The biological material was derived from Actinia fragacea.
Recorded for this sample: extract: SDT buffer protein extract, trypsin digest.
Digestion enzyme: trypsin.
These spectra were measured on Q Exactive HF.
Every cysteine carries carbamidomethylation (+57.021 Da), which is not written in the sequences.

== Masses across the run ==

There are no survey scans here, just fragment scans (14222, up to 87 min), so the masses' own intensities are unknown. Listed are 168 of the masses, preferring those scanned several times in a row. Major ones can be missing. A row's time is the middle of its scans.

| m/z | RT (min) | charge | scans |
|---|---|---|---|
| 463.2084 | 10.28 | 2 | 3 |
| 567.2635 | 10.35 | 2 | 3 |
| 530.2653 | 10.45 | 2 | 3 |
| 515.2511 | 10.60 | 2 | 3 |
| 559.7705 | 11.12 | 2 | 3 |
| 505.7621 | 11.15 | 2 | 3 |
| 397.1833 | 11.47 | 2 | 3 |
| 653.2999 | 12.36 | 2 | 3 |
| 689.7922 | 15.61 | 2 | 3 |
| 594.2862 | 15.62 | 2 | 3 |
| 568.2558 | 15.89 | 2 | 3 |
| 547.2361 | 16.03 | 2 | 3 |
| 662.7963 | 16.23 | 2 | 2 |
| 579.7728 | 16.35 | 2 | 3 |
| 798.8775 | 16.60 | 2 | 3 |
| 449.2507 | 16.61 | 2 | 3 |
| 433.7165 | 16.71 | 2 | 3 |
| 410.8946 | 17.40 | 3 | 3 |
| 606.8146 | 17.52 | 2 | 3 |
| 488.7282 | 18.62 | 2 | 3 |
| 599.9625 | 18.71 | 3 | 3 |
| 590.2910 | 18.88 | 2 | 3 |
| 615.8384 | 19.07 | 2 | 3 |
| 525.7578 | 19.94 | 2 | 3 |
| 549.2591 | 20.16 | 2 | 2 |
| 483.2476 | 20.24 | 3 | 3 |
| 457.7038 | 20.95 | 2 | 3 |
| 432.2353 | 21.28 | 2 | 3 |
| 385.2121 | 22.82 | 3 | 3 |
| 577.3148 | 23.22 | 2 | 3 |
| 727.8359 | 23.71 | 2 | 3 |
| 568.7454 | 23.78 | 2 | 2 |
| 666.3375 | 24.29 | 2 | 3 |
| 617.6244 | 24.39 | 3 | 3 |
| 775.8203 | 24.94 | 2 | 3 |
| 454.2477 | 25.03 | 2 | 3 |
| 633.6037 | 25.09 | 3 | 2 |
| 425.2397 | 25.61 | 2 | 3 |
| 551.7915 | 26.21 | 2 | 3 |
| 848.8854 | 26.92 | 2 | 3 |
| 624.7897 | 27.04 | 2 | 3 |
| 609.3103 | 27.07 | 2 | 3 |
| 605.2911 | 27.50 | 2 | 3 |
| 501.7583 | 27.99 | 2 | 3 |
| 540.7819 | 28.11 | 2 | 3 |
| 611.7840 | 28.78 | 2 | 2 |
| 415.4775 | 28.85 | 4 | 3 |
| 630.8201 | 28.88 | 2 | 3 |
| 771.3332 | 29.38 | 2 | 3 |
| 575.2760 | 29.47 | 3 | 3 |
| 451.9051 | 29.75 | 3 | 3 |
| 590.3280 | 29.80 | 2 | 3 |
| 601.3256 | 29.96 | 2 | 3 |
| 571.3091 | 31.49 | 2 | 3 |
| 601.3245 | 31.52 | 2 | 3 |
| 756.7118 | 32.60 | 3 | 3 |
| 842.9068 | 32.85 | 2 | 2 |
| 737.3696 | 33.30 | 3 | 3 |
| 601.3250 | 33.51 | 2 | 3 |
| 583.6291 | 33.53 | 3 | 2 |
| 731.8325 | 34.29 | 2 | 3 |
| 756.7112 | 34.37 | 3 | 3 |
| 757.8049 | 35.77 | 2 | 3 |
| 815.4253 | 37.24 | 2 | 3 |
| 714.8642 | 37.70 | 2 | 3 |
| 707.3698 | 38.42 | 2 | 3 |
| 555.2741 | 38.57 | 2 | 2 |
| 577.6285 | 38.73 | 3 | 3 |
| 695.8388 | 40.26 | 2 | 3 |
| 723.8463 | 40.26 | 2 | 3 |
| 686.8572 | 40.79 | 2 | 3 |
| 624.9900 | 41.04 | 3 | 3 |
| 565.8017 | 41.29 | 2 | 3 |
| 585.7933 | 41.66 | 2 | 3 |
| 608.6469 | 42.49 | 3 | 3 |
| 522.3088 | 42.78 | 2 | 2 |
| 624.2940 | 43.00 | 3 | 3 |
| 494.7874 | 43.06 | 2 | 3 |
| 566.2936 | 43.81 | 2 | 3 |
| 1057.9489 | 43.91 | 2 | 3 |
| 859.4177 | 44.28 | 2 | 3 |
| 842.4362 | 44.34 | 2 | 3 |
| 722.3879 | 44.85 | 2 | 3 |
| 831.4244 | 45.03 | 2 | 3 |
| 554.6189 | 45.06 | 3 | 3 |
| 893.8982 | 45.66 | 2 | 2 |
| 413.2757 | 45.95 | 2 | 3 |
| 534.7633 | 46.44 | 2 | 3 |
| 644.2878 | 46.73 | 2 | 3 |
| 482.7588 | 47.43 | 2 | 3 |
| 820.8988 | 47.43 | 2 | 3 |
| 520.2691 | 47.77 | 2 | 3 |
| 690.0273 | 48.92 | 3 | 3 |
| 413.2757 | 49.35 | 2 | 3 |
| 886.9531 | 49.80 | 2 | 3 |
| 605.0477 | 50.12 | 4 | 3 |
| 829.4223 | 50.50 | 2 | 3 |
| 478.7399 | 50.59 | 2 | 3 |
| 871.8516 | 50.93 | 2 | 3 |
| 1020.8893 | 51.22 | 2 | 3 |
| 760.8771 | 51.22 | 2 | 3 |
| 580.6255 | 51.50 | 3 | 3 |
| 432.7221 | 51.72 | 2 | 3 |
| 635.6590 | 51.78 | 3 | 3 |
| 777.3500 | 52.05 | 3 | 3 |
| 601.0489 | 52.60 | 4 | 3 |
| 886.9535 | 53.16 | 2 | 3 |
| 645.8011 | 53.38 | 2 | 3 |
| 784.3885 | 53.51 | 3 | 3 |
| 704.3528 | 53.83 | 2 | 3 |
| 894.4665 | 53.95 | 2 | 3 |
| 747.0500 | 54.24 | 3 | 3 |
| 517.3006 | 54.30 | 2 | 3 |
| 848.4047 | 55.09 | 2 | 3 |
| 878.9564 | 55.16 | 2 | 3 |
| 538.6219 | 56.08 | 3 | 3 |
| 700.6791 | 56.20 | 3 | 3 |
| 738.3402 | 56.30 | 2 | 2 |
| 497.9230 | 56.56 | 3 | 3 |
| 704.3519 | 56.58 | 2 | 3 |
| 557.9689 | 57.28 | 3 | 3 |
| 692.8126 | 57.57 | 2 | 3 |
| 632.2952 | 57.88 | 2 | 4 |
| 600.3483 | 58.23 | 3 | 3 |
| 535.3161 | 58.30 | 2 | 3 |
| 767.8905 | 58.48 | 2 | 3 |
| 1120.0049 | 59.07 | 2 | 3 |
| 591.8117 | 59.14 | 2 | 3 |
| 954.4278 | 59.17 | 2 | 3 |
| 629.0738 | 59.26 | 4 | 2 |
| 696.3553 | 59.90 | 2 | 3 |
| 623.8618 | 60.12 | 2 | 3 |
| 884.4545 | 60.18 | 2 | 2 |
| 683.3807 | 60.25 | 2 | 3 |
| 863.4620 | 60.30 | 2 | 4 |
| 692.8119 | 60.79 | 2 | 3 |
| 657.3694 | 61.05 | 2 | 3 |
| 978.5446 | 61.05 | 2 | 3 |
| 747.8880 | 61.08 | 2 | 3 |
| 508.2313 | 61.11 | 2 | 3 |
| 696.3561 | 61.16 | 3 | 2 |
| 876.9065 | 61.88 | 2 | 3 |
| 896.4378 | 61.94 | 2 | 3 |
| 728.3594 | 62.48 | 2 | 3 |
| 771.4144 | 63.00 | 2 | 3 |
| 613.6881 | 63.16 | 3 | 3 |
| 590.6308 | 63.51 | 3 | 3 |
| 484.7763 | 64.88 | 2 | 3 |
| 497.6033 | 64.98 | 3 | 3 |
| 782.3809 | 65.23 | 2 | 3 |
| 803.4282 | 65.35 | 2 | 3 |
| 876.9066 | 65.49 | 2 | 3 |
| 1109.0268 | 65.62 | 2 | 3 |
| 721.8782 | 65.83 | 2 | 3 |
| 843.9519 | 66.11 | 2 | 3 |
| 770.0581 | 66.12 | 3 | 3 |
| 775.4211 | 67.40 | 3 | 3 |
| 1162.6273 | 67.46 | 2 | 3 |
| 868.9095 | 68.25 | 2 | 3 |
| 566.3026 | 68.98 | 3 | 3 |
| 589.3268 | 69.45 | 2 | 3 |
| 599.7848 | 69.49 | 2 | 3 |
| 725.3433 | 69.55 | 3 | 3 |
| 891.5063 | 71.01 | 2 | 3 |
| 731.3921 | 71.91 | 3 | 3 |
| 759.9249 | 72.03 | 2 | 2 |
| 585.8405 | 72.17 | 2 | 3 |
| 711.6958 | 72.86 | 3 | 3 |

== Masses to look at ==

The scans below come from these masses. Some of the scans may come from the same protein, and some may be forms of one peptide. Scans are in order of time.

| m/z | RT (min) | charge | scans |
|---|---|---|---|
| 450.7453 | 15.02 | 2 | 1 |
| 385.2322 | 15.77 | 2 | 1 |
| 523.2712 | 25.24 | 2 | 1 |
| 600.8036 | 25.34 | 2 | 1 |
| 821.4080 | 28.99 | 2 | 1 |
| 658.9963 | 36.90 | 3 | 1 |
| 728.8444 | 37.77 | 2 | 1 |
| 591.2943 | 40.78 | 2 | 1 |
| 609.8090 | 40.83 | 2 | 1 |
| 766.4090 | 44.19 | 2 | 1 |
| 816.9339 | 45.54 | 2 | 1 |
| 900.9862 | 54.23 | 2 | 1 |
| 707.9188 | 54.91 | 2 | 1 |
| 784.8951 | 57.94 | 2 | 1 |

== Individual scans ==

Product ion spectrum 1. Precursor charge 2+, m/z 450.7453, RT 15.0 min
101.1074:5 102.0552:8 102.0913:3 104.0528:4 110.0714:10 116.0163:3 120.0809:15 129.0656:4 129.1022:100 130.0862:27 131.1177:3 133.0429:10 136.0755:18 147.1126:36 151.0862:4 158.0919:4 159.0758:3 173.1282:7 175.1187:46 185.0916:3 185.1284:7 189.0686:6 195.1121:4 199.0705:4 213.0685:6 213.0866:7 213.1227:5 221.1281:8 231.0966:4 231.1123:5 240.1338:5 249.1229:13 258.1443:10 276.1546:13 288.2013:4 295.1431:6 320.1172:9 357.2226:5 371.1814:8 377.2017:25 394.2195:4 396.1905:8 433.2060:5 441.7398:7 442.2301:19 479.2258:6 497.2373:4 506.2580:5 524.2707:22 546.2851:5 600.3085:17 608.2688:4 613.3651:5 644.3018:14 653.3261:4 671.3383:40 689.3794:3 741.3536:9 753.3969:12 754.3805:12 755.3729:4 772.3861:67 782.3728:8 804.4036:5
Peak annotations: y1 +K (147.1126), y2 +E (276.1546), y3 +T (377.2017), y4 +F (524.2707), y5 +F (671.3383), y6 +T (772.3861), b6 (754.3805), y1-H2O (129.1022), y1-NH3 (130.0862), y2-H2O (258.1443), y4-H2O (506.2580), y5-H2O (653.3261), b2-NH3 (213.1227), a1 (101.1074), precursor-H2O(2+) (441.7398), precursor-NH3(2+) (442.2301), int(TE-H2O) (213.0866), int(TF-CO) (221.1281), int(TE) (231.0966), int(TF-H2O) (231.1123), int(TF) (249.1229), int(FF) (295.1431), int(TFF) (396.1905), int(TFFT) (497.2373), immonium E (102.0552), immonium F (120.0809)
Plausible peptides:
- KTFFTEK (almost certain)

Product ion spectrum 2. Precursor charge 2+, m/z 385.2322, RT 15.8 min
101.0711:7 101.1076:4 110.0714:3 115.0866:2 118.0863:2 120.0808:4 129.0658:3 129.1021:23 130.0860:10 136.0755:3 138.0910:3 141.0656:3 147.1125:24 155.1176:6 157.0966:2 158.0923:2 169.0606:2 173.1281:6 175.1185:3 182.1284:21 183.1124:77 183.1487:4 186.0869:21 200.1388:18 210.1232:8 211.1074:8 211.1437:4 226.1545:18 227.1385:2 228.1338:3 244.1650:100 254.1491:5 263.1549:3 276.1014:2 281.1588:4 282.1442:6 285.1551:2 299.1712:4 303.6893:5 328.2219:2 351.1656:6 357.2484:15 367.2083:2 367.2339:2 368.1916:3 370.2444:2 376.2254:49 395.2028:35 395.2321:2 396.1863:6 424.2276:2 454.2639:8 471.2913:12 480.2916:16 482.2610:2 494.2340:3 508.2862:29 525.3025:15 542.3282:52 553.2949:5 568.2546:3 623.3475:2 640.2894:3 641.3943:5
Peak annotations: y1 +K (147.1125), y2 +P (244.1650), y3 +L (357.2484), y4 +N (471.2913), y5 +A (542.3282), y6 +V (641.3943), b2 +QV (228.1338), b3 +A (299.1712), b6 +NLP (623.3475), y1-H2O (129.1021), y1-NH3 (130.0860), y2-H2O (226.1545), y2-NH3 (227.1385), y4-NH3 (454.2639), y5-NH3 (525.3025), y5-NH3(2+) (263.1549), b2-H2O (210.1232), b2-NH3 (211.1074), b3-H2O (281.1588), b3-NH3 (282.1442), b4-H2O (395.2028), b4-NH3 (396.1863), b5-H2O (508.2862), a1 (101.0711), a2 (200.1388), precursor-H2O(2+) (376.2254), int(AN-CO) (158.0923), int(LP-CO) (183.1487), int(AN) (186.0869), int(LP) (211.1437), int(VAN) (285.1551), immonium K (101.1076)
Plausible peptides:
- QVANLPK (almost certain)

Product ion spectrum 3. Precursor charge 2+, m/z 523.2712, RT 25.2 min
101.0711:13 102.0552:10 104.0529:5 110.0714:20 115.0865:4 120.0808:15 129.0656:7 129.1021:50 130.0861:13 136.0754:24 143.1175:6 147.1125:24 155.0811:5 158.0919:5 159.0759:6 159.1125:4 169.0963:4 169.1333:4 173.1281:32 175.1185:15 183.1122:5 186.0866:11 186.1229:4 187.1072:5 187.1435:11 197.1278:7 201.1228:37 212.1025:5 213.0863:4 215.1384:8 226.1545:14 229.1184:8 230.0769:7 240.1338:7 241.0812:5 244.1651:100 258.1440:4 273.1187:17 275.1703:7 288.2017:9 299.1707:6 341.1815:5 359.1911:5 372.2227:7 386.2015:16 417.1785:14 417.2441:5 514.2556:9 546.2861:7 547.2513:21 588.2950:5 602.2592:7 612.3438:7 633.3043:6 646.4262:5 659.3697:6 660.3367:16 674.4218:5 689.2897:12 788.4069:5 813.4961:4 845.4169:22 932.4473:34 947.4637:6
Peak annotations: y1 +K (147.1125), y2 +P (244.1651), y3 +D (359.1911), y5 +GM (547.2513), y6 +L (660.3367), y8 +GQ (845.4169), y9 +S (932.4473), b2 +IS (201.1228), b3 +G (258.1440), b4 +Q (386.2015), y1-H2O (129.1021), y1-NH3 (130.0861), y2-H2O (226.1545), y3-H2O (341.1815), b2-H2O (183.1122), b3-H2O (240.1338), a2 (173.1281), int(GQ-CO) (158.0919), int(GQ) (186.0866), int(DP) (213.0863), int(SGQ) (273.1187), int(GQL) (299.1707), int(LGMD) (417.1785), immonium Q (101.0711), immonium M (104.0529)
Plausible peptides:
- ISGQLGMDPK (almost certain)

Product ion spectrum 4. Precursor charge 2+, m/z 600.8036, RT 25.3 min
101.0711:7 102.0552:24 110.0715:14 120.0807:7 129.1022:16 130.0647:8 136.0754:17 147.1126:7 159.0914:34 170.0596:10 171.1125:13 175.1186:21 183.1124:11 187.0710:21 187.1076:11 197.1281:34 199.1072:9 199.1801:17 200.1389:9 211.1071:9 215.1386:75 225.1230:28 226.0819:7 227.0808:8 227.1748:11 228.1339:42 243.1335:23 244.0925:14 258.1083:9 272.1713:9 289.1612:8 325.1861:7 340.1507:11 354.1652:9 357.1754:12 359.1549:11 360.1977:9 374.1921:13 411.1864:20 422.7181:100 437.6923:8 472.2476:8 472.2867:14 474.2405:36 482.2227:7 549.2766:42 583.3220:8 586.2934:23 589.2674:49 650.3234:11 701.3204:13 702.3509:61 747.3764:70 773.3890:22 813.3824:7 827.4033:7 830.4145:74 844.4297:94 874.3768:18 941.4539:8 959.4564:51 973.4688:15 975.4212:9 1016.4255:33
Peak annotations: y1 +R (175.1186), y2 +N (289.1612), y4 +PY (549.2766), y5 +T (650.3234), y6 +P (747.3764), y6(2+) (374.1921), y7 +P (844.4297), y7(2+) (422.7181), y8 +E (973.4688), b2 +IN (228.1339), b3 +E (357.1754), y7-NH3 (827.4033), b2-NH3 (211.1071), b3-NH3 (340.1507), a2 (200.1389), immonium E (102.0552), immonium Y (136.0754)
Plausible peptides:
- INEPPTPYNR (almost certain)

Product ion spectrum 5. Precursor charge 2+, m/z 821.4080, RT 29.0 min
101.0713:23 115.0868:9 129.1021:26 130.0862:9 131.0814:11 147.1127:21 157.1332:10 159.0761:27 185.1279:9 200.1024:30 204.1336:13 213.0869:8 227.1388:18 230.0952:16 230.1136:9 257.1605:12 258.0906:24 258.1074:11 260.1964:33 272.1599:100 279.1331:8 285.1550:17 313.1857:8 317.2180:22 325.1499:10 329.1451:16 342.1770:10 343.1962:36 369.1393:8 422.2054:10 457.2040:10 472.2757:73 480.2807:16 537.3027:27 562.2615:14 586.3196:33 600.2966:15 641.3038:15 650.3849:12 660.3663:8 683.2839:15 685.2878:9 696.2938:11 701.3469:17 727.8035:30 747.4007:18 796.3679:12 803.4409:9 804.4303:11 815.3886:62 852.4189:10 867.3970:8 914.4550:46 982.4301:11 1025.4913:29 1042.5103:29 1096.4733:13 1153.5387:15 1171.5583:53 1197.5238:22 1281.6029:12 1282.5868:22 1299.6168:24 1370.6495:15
Peak annotations: y1 +K (147.1127), y2 +I (260.1964), y4 +PD (472.2757), y5 +N (586.3196), y6 +D (701.3469), y7 +N (815.3886), y8 +V (914.4550), y9 +Q (1042.5103), y10 +E (1171.5583), y11 +Q (1299.6168), y12 +A (1370.6495), b2 +SA (159.0761), b3 +L (272.1599), b4 +A (343.1962), b6 +QE (600.2966), y1-H2O (129.1021), y1-NH3 (130.0862), y9-NH3 (1025.4913), y10-H2O (1153.5387), y11-H2O (1281.6029), y11-NH3 (1282.5868), y11-H2O(2+) (641.3038), a2 (131.0814), int(AL-CO) (157.1332), int(AL) (185.1279), int(AQ) (200.1024), int(PD) (213.0869), int(QE-CO) (230.1136), int(QE) (258.1074), int(LAQ) (313.1857), int(AQE) (329.1451), int(QVN) (342.1770), int(AQEQ) (457.2040), immonium Q (101.0713)
Plausible peptides:
- SALAQEQVNDNPDIK (almost certain)

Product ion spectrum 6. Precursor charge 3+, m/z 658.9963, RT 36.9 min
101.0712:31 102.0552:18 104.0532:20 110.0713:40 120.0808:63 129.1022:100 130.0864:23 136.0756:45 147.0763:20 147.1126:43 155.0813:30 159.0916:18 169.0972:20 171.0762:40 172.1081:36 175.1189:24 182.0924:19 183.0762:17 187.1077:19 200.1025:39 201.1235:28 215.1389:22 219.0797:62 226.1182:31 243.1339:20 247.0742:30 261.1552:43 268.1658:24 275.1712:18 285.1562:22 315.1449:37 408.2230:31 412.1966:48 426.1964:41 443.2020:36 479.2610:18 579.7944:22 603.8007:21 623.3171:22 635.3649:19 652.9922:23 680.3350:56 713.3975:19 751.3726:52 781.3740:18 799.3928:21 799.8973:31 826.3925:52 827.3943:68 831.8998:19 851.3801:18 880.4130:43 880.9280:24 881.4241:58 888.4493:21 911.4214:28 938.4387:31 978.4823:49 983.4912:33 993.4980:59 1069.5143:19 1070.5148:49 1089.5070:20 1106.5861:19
Peak annotations: y1 +K (147.1126), y2 +N (261.1552), y3 +F (408.2230), y4 +A (479.2610), y6 +GS (623.3171), y7 +G (680.3350), y8 +A (751.3726), y9 +E (880.4130), y10 +L (993.4980), y11 +I (1106.5861), y15(2+) (781.3740), y16(2+) +T (831.8998), b2 +QA (200.1025), y1-H2O (129.1022), y1-NH3 (130.0864), y16-CH4SO(2+) (799.8973), b2-H2O (182.0924), b2-NH3 (183.0762), b8-H2O (851.3801), b8-H2O(2+) (426.1964), b11-H2O(2+) (603.8007), a1 (101.0712), a2 (172.1081), precursor-H2O(3+) (652.9922), int(LT) (215.1389), int(LE) (243.1339), immonium E (102.0552), immonium M (104.0532), immonium H (110.0713), immonium F (120.0808)
Plausible peptides:
- QALTNM[Oxidation]GHILEAGGSAFNK (almost certain)

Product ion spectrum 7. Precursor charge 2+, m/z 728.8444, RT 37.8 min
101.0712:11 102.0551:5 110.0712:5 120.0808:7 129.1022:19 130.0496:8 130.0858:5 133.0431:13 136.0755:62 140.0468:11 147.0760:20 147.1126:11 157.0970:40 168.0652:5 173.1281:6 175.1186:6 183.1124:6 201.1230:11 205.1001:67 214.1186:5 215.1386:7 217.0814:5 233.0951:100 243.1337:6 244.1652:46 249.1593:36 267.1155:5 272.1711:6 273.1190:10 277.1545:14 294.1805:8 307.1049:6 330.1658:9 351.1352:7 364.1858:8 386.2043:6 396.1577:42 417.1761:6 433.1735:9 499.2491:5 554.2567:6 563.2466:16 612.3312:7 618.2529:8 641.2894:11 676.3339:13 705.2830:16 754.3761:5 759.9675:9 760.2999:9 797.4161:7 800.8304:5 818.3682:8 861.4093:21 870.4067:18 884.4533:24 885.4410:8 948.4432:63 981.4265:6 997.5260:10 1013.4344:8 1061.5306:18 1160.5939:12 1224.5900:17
Peak annotations: y1 +K (147.1126), y2 +P (244.1652), y5 +GM[Oxidation]D (563.2466), y6 +L (676.3339), y8 +GQ (861.4093), y9 +S (948.4432), y10 +I (1061.5306), y11 +Y (1224.5900), b2 +TM (233.0951), b3 +Y (396.1577), y1-H2O (129.1022), y1-NH3 (130.0858), y5-CH4SO (499.2491), y6-CH4SO (612.3312), y8-CH4SO (797.4161), y10-CH4SO (997.5260), y11-CH4SO (1160.5939), a2 (205.1001), int(IS-CO) (173.1281), int(IS-H2O) (183.1124), int(IS) (201.1230), int(YI-CO) (249.1593), int(SGQ) (273.1190), int(YI) (277.1545), int(YIS) (364.1858), int(ISGQ) (386.2043), int(LGM[Oxidation]D) (433.1735), immonium Q (101.0712), immonium Y (136.0755)
Plausible peptides:
- TMYISGQLGM[Oxidation]DPK (almost certain)

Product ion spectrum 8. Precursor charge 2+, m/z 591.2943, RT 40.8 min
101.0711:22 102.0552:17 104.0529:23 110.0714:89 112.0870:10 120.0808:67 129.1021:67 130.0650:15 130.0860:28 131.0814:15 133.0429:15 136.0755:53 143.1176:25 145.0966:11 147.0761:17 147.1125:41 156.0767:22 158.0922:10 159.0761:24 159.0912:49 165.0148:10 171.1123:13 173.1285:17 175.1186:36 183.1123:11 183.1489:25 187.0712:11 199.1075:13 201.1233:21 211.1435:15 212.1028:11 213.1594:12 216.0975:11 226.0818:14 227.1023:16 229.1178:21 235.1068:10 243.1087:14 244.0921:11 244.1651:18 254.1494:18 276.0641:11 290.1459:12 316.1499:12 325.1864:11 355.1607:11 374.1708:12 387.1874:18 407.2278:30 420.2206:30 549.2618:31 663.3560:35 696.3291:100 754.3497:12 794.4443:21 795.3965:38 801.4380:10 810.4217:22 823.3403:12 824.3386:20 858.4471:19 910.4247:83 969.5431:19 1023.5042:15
Peak annotations: y1 +R (175.1186), y4 +ASS (420.2206), y5 +E (549.2618), y6 +F (696.3291), y7 +V (795.3965), y8 +D (910.4247), y9 +I (1023.5042), b2 +AS (159.0761), b4 +ID (387.1874), y1-NH3 (158.0922), b3-H2O (254.1494), a2 (131.0814), a3 (244.1651), int(SID) (316.1499), immonium E (102.0552), immonium R-NH3 (112.0870), immonium F (120.0808)
Plausible peptides:
- ASIDVFEASSR (almost certain)

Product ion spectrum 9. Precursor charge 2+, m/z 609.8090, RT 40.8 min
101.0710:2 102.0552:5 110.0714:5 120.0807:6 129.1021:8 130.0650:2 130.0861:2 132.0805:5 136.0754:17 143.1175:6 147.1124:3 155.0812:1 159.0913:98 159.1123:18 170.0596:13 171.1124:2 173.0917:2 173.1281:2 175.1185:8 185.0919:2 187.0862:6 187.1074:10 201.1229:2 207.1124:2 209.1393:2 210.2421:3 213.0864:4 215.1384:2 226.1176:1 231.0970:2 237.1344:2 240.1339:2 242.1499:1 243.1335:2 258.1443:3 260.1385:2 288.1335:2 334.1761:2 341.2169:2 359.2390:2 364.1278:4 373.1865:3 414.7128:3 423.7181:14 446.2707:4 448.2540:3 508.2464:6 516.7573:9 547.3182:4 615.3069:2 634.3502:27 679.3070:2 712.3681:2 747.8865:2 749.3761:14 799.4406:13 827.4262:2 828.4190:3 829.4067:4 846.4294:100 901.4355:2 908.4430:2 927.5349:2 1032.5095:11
Peak annotations: y1 +R (175.1185), y3 +AI (359.2390), y4 +S (446.2707), y5 +T (547.3182), y6 +S (634.3502), y7 +D (749.3761), y8 +P (846.4294), y8(2+) (423.7181), y9 +W (1032.5095), y9(2+) (516.7573), b2 +SV (187.1074), b3 +W (373.1865), y8-H2O (828.4190), y8-NH3 (829.4067), y8-H2O(2+) (414.7128), y9-NH3(2+) (508.2464), a2 (159.1123), int(PD-CO) (185.0919), int(PD) (213.0864), immonium W (159.0913)
Plausible peptides:
- SVWPDSTSAIR (almost certain)

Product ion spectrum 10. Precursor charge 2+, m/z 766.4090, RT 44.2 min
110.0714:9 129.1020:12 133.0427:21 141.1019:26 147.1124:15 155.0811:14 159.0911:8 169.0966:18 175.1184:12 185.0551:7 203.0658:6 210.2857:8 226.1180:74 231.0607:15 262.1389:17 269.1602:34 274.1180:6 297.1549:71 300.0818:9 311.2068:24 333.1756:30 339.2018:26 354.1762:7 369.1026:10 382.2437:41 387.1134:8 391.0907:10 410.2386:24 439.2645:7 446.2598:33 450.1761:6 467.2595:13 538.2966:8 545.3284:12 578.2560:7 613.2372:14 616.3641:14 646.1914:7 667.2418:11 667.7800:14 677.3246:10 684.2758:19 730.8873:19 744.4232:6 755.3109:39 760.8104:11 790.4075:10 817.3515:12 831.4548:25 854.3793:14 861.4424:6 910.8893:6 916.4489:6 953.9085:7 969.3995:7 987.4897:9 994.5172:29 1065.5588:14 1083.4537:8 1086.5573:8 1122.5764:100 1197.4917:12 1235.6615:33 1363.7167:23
Peak annotations: y1 +K (147.1124), y2 +D (262.1389), y3 +A (333.1756), y4 +I (446.2598), y5 +V (545.3284), y6 +A (616.3641), y7 +Q (744.4232), y8 +S (831.4548), y9 +Y (994.5172), y10 +A (1065.5588), y11 +G (1122.5764), y12 +I (1235.6615), y14 +GA (1363.7167), y15(2+) +P (730.8873), b2 +AP (169.0966), b3 +G (226.1180), b4 +A (297.1549), b5 +I (410.2386), b6 +G (467.2595), b7 +A (538.2966), b10 +YSQ (916.4489), b11 +A (987.4897), b12 +V (1086.5573), y1-H2O (129.1020), a2 (141.1019), a4 (269.1602), a5 (382.2437), a6 (439.2645), int(PG) (155.0811), int(PGAI) (339.2018)
Plausible peptides:
- APGAIGAYSQAVIADK (almost certain)

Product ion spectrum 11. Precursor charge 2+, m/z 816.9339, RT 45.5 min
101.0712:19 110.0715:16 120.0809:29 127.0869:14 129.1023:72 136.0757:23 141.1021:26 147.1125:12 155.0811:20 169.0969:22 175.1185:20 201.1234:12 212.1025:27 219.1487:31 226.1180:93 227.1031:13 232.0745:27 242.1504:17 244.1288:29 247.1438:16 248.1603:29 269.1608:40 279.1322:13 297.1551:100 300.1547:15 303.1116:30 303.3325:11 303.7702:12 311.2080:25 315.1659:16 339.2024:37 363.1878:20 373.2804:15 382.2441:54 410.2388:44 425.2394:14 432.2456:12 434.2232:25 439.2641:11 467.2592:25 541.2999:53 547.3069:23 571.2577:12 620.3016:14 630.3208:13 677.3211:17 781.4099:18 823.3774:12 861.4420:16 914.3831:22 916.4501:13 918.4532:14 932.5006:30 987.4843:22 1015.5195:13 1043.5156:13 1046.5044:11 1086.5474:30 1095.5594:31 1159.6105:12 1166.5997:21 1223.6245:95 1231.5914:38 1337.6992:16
Compared with scan 10, this peptide measures about 101.05 Da heavier. The peaks in common include scan 10's b2, b3, b4, b5, b6, b10, b11 and b12. Shifted by that mass: that scan's y1 to 248.1603 (y2 here), y2 to 363.1878 (y3 here), y3 to 434.2232 (y4 here), y4 to 547.3069 (y5 here), y8 to 932.5006 (y9 here).
Peak annotations: y2 +KT (248.1603), y3 +D (363.1878), y4 +A (434.2232), y5 +I (547.3069), y9 (932.5006), y10 +Y (1095.5594), y11 +A (1166.5997), y12 +G (1223.6245), y16(2+) (781.4099), b2 +AP (169.0969), b3 +G (226.1180), b4 +A (297.1551), b5 +I (410.2388), b6 +G (467.2592), b10 (916.4501), b11 +A (987.4843), b12 +V (1086.5474), a2 (141.1021), a4 (269.1608), a5 (382.2441), a6 (439.2641), int(PG-CO) (127.0869), int(PG) (155.0811), int(GAI) (242.1504), int(DK) (244.1288), int(IAD) (300.1547), int(ADK) (315.1659), int(PGAI) (339.2024), immonium Q (101.0712), immonium Y (136.0757)
Plausible peptides:
- APGAIGAYSQAVIADKT (almost certain)

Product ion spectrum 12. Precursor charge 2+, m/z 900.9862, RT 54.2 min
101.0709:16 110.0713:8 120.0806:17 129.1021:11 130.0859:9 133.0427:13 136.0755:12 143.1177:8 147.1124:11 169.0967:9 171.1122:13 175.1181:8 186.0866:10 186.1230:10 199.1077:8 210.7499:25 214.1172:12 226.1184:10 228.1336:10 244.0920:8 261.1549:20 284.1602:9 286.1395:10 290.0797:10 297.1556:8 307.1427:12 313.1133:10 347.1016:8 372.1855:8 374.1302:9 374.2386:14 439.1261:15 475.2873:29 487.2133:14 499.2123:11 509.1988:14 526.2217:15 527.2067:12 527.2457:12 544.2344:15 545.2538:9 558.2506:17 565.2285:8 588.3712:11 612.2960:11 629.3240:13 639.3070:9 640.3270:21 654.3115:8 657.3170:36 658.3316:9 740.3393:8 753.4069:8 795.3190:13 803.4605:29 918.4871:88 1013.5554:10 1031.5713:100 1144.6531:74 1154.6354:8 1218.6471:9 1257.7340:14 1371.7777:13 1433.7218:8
Peak annotations: y1 +K (147.1124), y5 (657.3170), b8 (918.4871), b9 +L (1031.5713), b10 +L (1144.6531), y1-H2O (129.1021), y1-NH3 (130.0859), y5-H2O (639.3070), y11-NH3(2+) (658.3316), b9-H2O (1013.5554), immonium Q (101.0709), immonium F (120.0806), immonium Y (136.0755)
Plausible peptides:
- KPRSQSAYLLFAYEK (less likely)

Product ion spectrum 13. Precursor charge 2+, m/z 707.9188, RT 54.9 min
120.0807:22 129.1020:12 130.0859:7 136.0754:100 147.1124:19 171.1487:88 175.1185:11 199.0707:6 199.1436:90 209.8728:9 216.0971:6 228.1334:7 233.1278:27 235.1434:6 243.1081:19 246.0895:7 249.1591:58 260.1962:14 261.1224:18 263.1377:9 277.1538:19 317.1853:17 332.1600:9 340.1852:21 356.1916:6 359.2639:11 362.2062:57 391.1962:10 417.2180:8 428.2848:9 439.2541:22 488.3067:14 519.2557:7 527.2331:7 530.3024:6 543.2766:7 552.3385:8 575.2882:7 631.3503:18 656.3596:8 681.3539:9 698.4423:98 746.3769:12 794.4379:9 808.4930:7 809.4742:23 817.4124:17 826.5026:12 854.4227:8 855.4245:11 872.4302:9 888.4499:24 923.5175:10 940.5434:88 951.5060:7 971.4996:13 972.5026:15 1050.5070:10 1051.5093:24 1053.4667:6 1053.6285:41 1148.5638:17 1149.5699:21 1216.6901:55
Peak annotations: y1 +K (147.1124), y2 +L (260.1962), y3 +V (359.2639), y4 +E (488.3067), y6 +PI (698.4423), y7 +Q (826.5026), y8 +N (940.5434), y9 +L (1053.6285), y10 +Y (1216.6901), b2 +VV (199.1436), b3 +Y (362.2062), y1-H2O (129.1020), y1-NH3 (130.0859), y7-H2O (808.4930), y7-NH3 (809.4742), y8-NH3 (923.5175), a2 (171.1487), int(LN) (228.1334), int(VY-CO) (235.1434), int(NQ) (243.1081), int(YL-CO) (249.1591), int(VY) (263.1377), int(YL) (277.1538), int(PIE) (340.1852), int(LNQ) (356.1916), int(YLN) (391.1962), int(PIEV) (439.2541), int(YLNQ) (519.2557), int(PIEVL) (552.3385), immonium Y (136.0754)
Plausible peptides:
- VVYLNQPIEVLK (almost certain)

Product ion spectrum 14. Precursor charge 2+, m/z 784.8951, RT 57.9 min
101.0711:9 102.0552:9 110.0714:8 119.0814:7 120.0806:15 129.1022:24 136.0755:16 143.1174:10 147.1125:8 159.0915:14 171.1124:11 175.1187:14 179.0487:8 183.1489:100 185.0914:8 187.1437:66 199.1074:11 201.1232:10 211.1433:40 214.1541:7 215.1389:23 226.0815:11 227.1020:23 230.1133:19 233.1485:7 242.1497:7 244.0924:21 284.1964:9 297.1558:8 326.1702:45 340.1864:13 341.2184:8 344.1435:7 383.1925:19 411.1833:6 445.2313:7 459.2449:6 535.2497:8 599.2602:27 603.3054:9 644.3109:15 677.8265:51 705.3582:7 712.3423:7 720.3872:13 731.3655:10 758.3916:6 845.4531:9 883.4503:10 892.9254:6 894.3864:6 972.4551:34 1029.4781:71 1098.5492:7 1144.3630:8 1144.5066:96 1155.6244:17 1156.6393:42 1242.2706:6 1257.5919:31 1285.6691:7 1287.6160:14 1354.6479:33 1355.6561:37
Peak annotations: y1 +R (175.1187), y4 +CYT (599.2602), y5 +L (712.3423), y7 +PY (972.4551), y8 +G (1029.4781), y9 +D (1144.5066), y10 +L (1257.5919), y11 +P (1354.6479), y11(2+) (677.8265), b2 +TI (215.1389), a2 (187.1437), a3 (284.1964), int(PLD) (326.1702), int(PLDG) (383.1925), immonium Y (136.0755), y11+i (1355.6561)
Plausible peptides:
- TIPLDGPYLCYTR (almost certain)

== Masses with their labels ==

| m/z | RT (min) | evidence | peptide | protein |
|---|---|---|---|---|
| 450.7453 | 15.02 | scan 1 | KTFFTEK | 2-iminobutanoate/2-iminopropanoate deaminase-like isoform X2 (A0A6P8HGF7) |
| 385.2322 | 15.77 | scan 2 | QVANLPK | 2-iminobutanoate/2-iminopropanoate deaminase-like isoform X2 (A0A6P8HGF7) |
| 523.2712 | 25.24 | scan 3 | ISGQLGMDPK | 2-iminobutanoate/2-iminopropanoate deaminase-like isoform X2 (A0A6P8HGF7) |
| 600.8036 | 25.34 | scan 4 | INEPPTPYNR | Protein phosphatase inhibitor 2-like (A0A6P8I0D8) |
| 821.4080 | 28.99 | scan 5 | SALAQEQVNDNPDIK | Aldehyde dehydrogenase, mitochondrial-like (A0A6P8H691) |
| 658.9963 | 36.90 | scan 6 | QALTNM[Oxidation]GHILEAGGSAFNK | 2-iminobutanoate/2-iminopropanoate deaminase-like isoform X2 (A0A6P8HGF7) |
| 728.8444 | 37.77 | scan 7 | TMYISGQLGM[Oxidation]DPK | 2-iminobutanoate/2-iminopropanoate deaminase-like isoform X2 (A0A6P8HGF7) |
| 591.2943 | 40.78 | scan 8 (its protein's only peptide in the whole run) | ASIDVFEASSR | Prenylcysteine oxidase 1-like (A0A6P8IPB1) (rests on one peptide) |
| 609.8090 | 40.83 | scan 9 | SVWPDSTSAIR | Bleomycin hydrolase (A0A6P8I4L2) |
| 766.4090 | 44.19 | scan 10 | APGAIGAYSQAVIADK | 2-iminobutanoate/2-iminopropanoate deaminase-like isoform X2 (A0A6P8HGF7) |
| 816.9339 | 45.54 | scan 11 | APGAIGAYSQAVIADKT | 2-iminobutanoate/2-iminopropanoate deaminase-like isoform X2 (A0A6P8HGF7) |
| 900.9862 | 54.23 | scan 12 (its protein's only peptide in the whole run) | KPRSQSAYLLFAYEK (only a guess) | Protein polybromo-1-like (A0A6P8IAX4), if the peptide is right (rests on one peptide) |
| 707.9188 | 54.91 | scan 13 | VVYLNQPIEVLK | Bleomycin hydrolase (A0A6P8I4L2) |
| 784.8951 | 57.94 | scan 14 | TIPLDGPYLCYTR | Aldehyde dehydrogenase, mitochondrial-like (A0A6P8H691) |

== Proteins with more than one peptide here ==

- Scans 1, 2, 3, 6, 7, 10 and 11: 7 peptides of 2-iminobutanoate/2-iminopropanoate deaminase-like isoform X2 (LOC116288938, A0A6P8HGF7, Actinia tenebrosa). These scans cover residues 22-50, 65-83, 105-111 and 119-125 of its 143 residues.
- Scans 5 and 14: 2 peptides of Aldehyde dehydrogenase, mitochondrial-like (LOC116289167, A0A6P8H691, Actinia tenebrosa). These scans cover residues 28-42 and 167-179 of its 524 residues.
- Scans 9 and 13: 2 peptides of Bleomycin hydrolase (LOC116295917, A0A6P8I4L2, Actinia tenebrosa). These scans cover residues 168-178 and 301-312 of its 488 residues.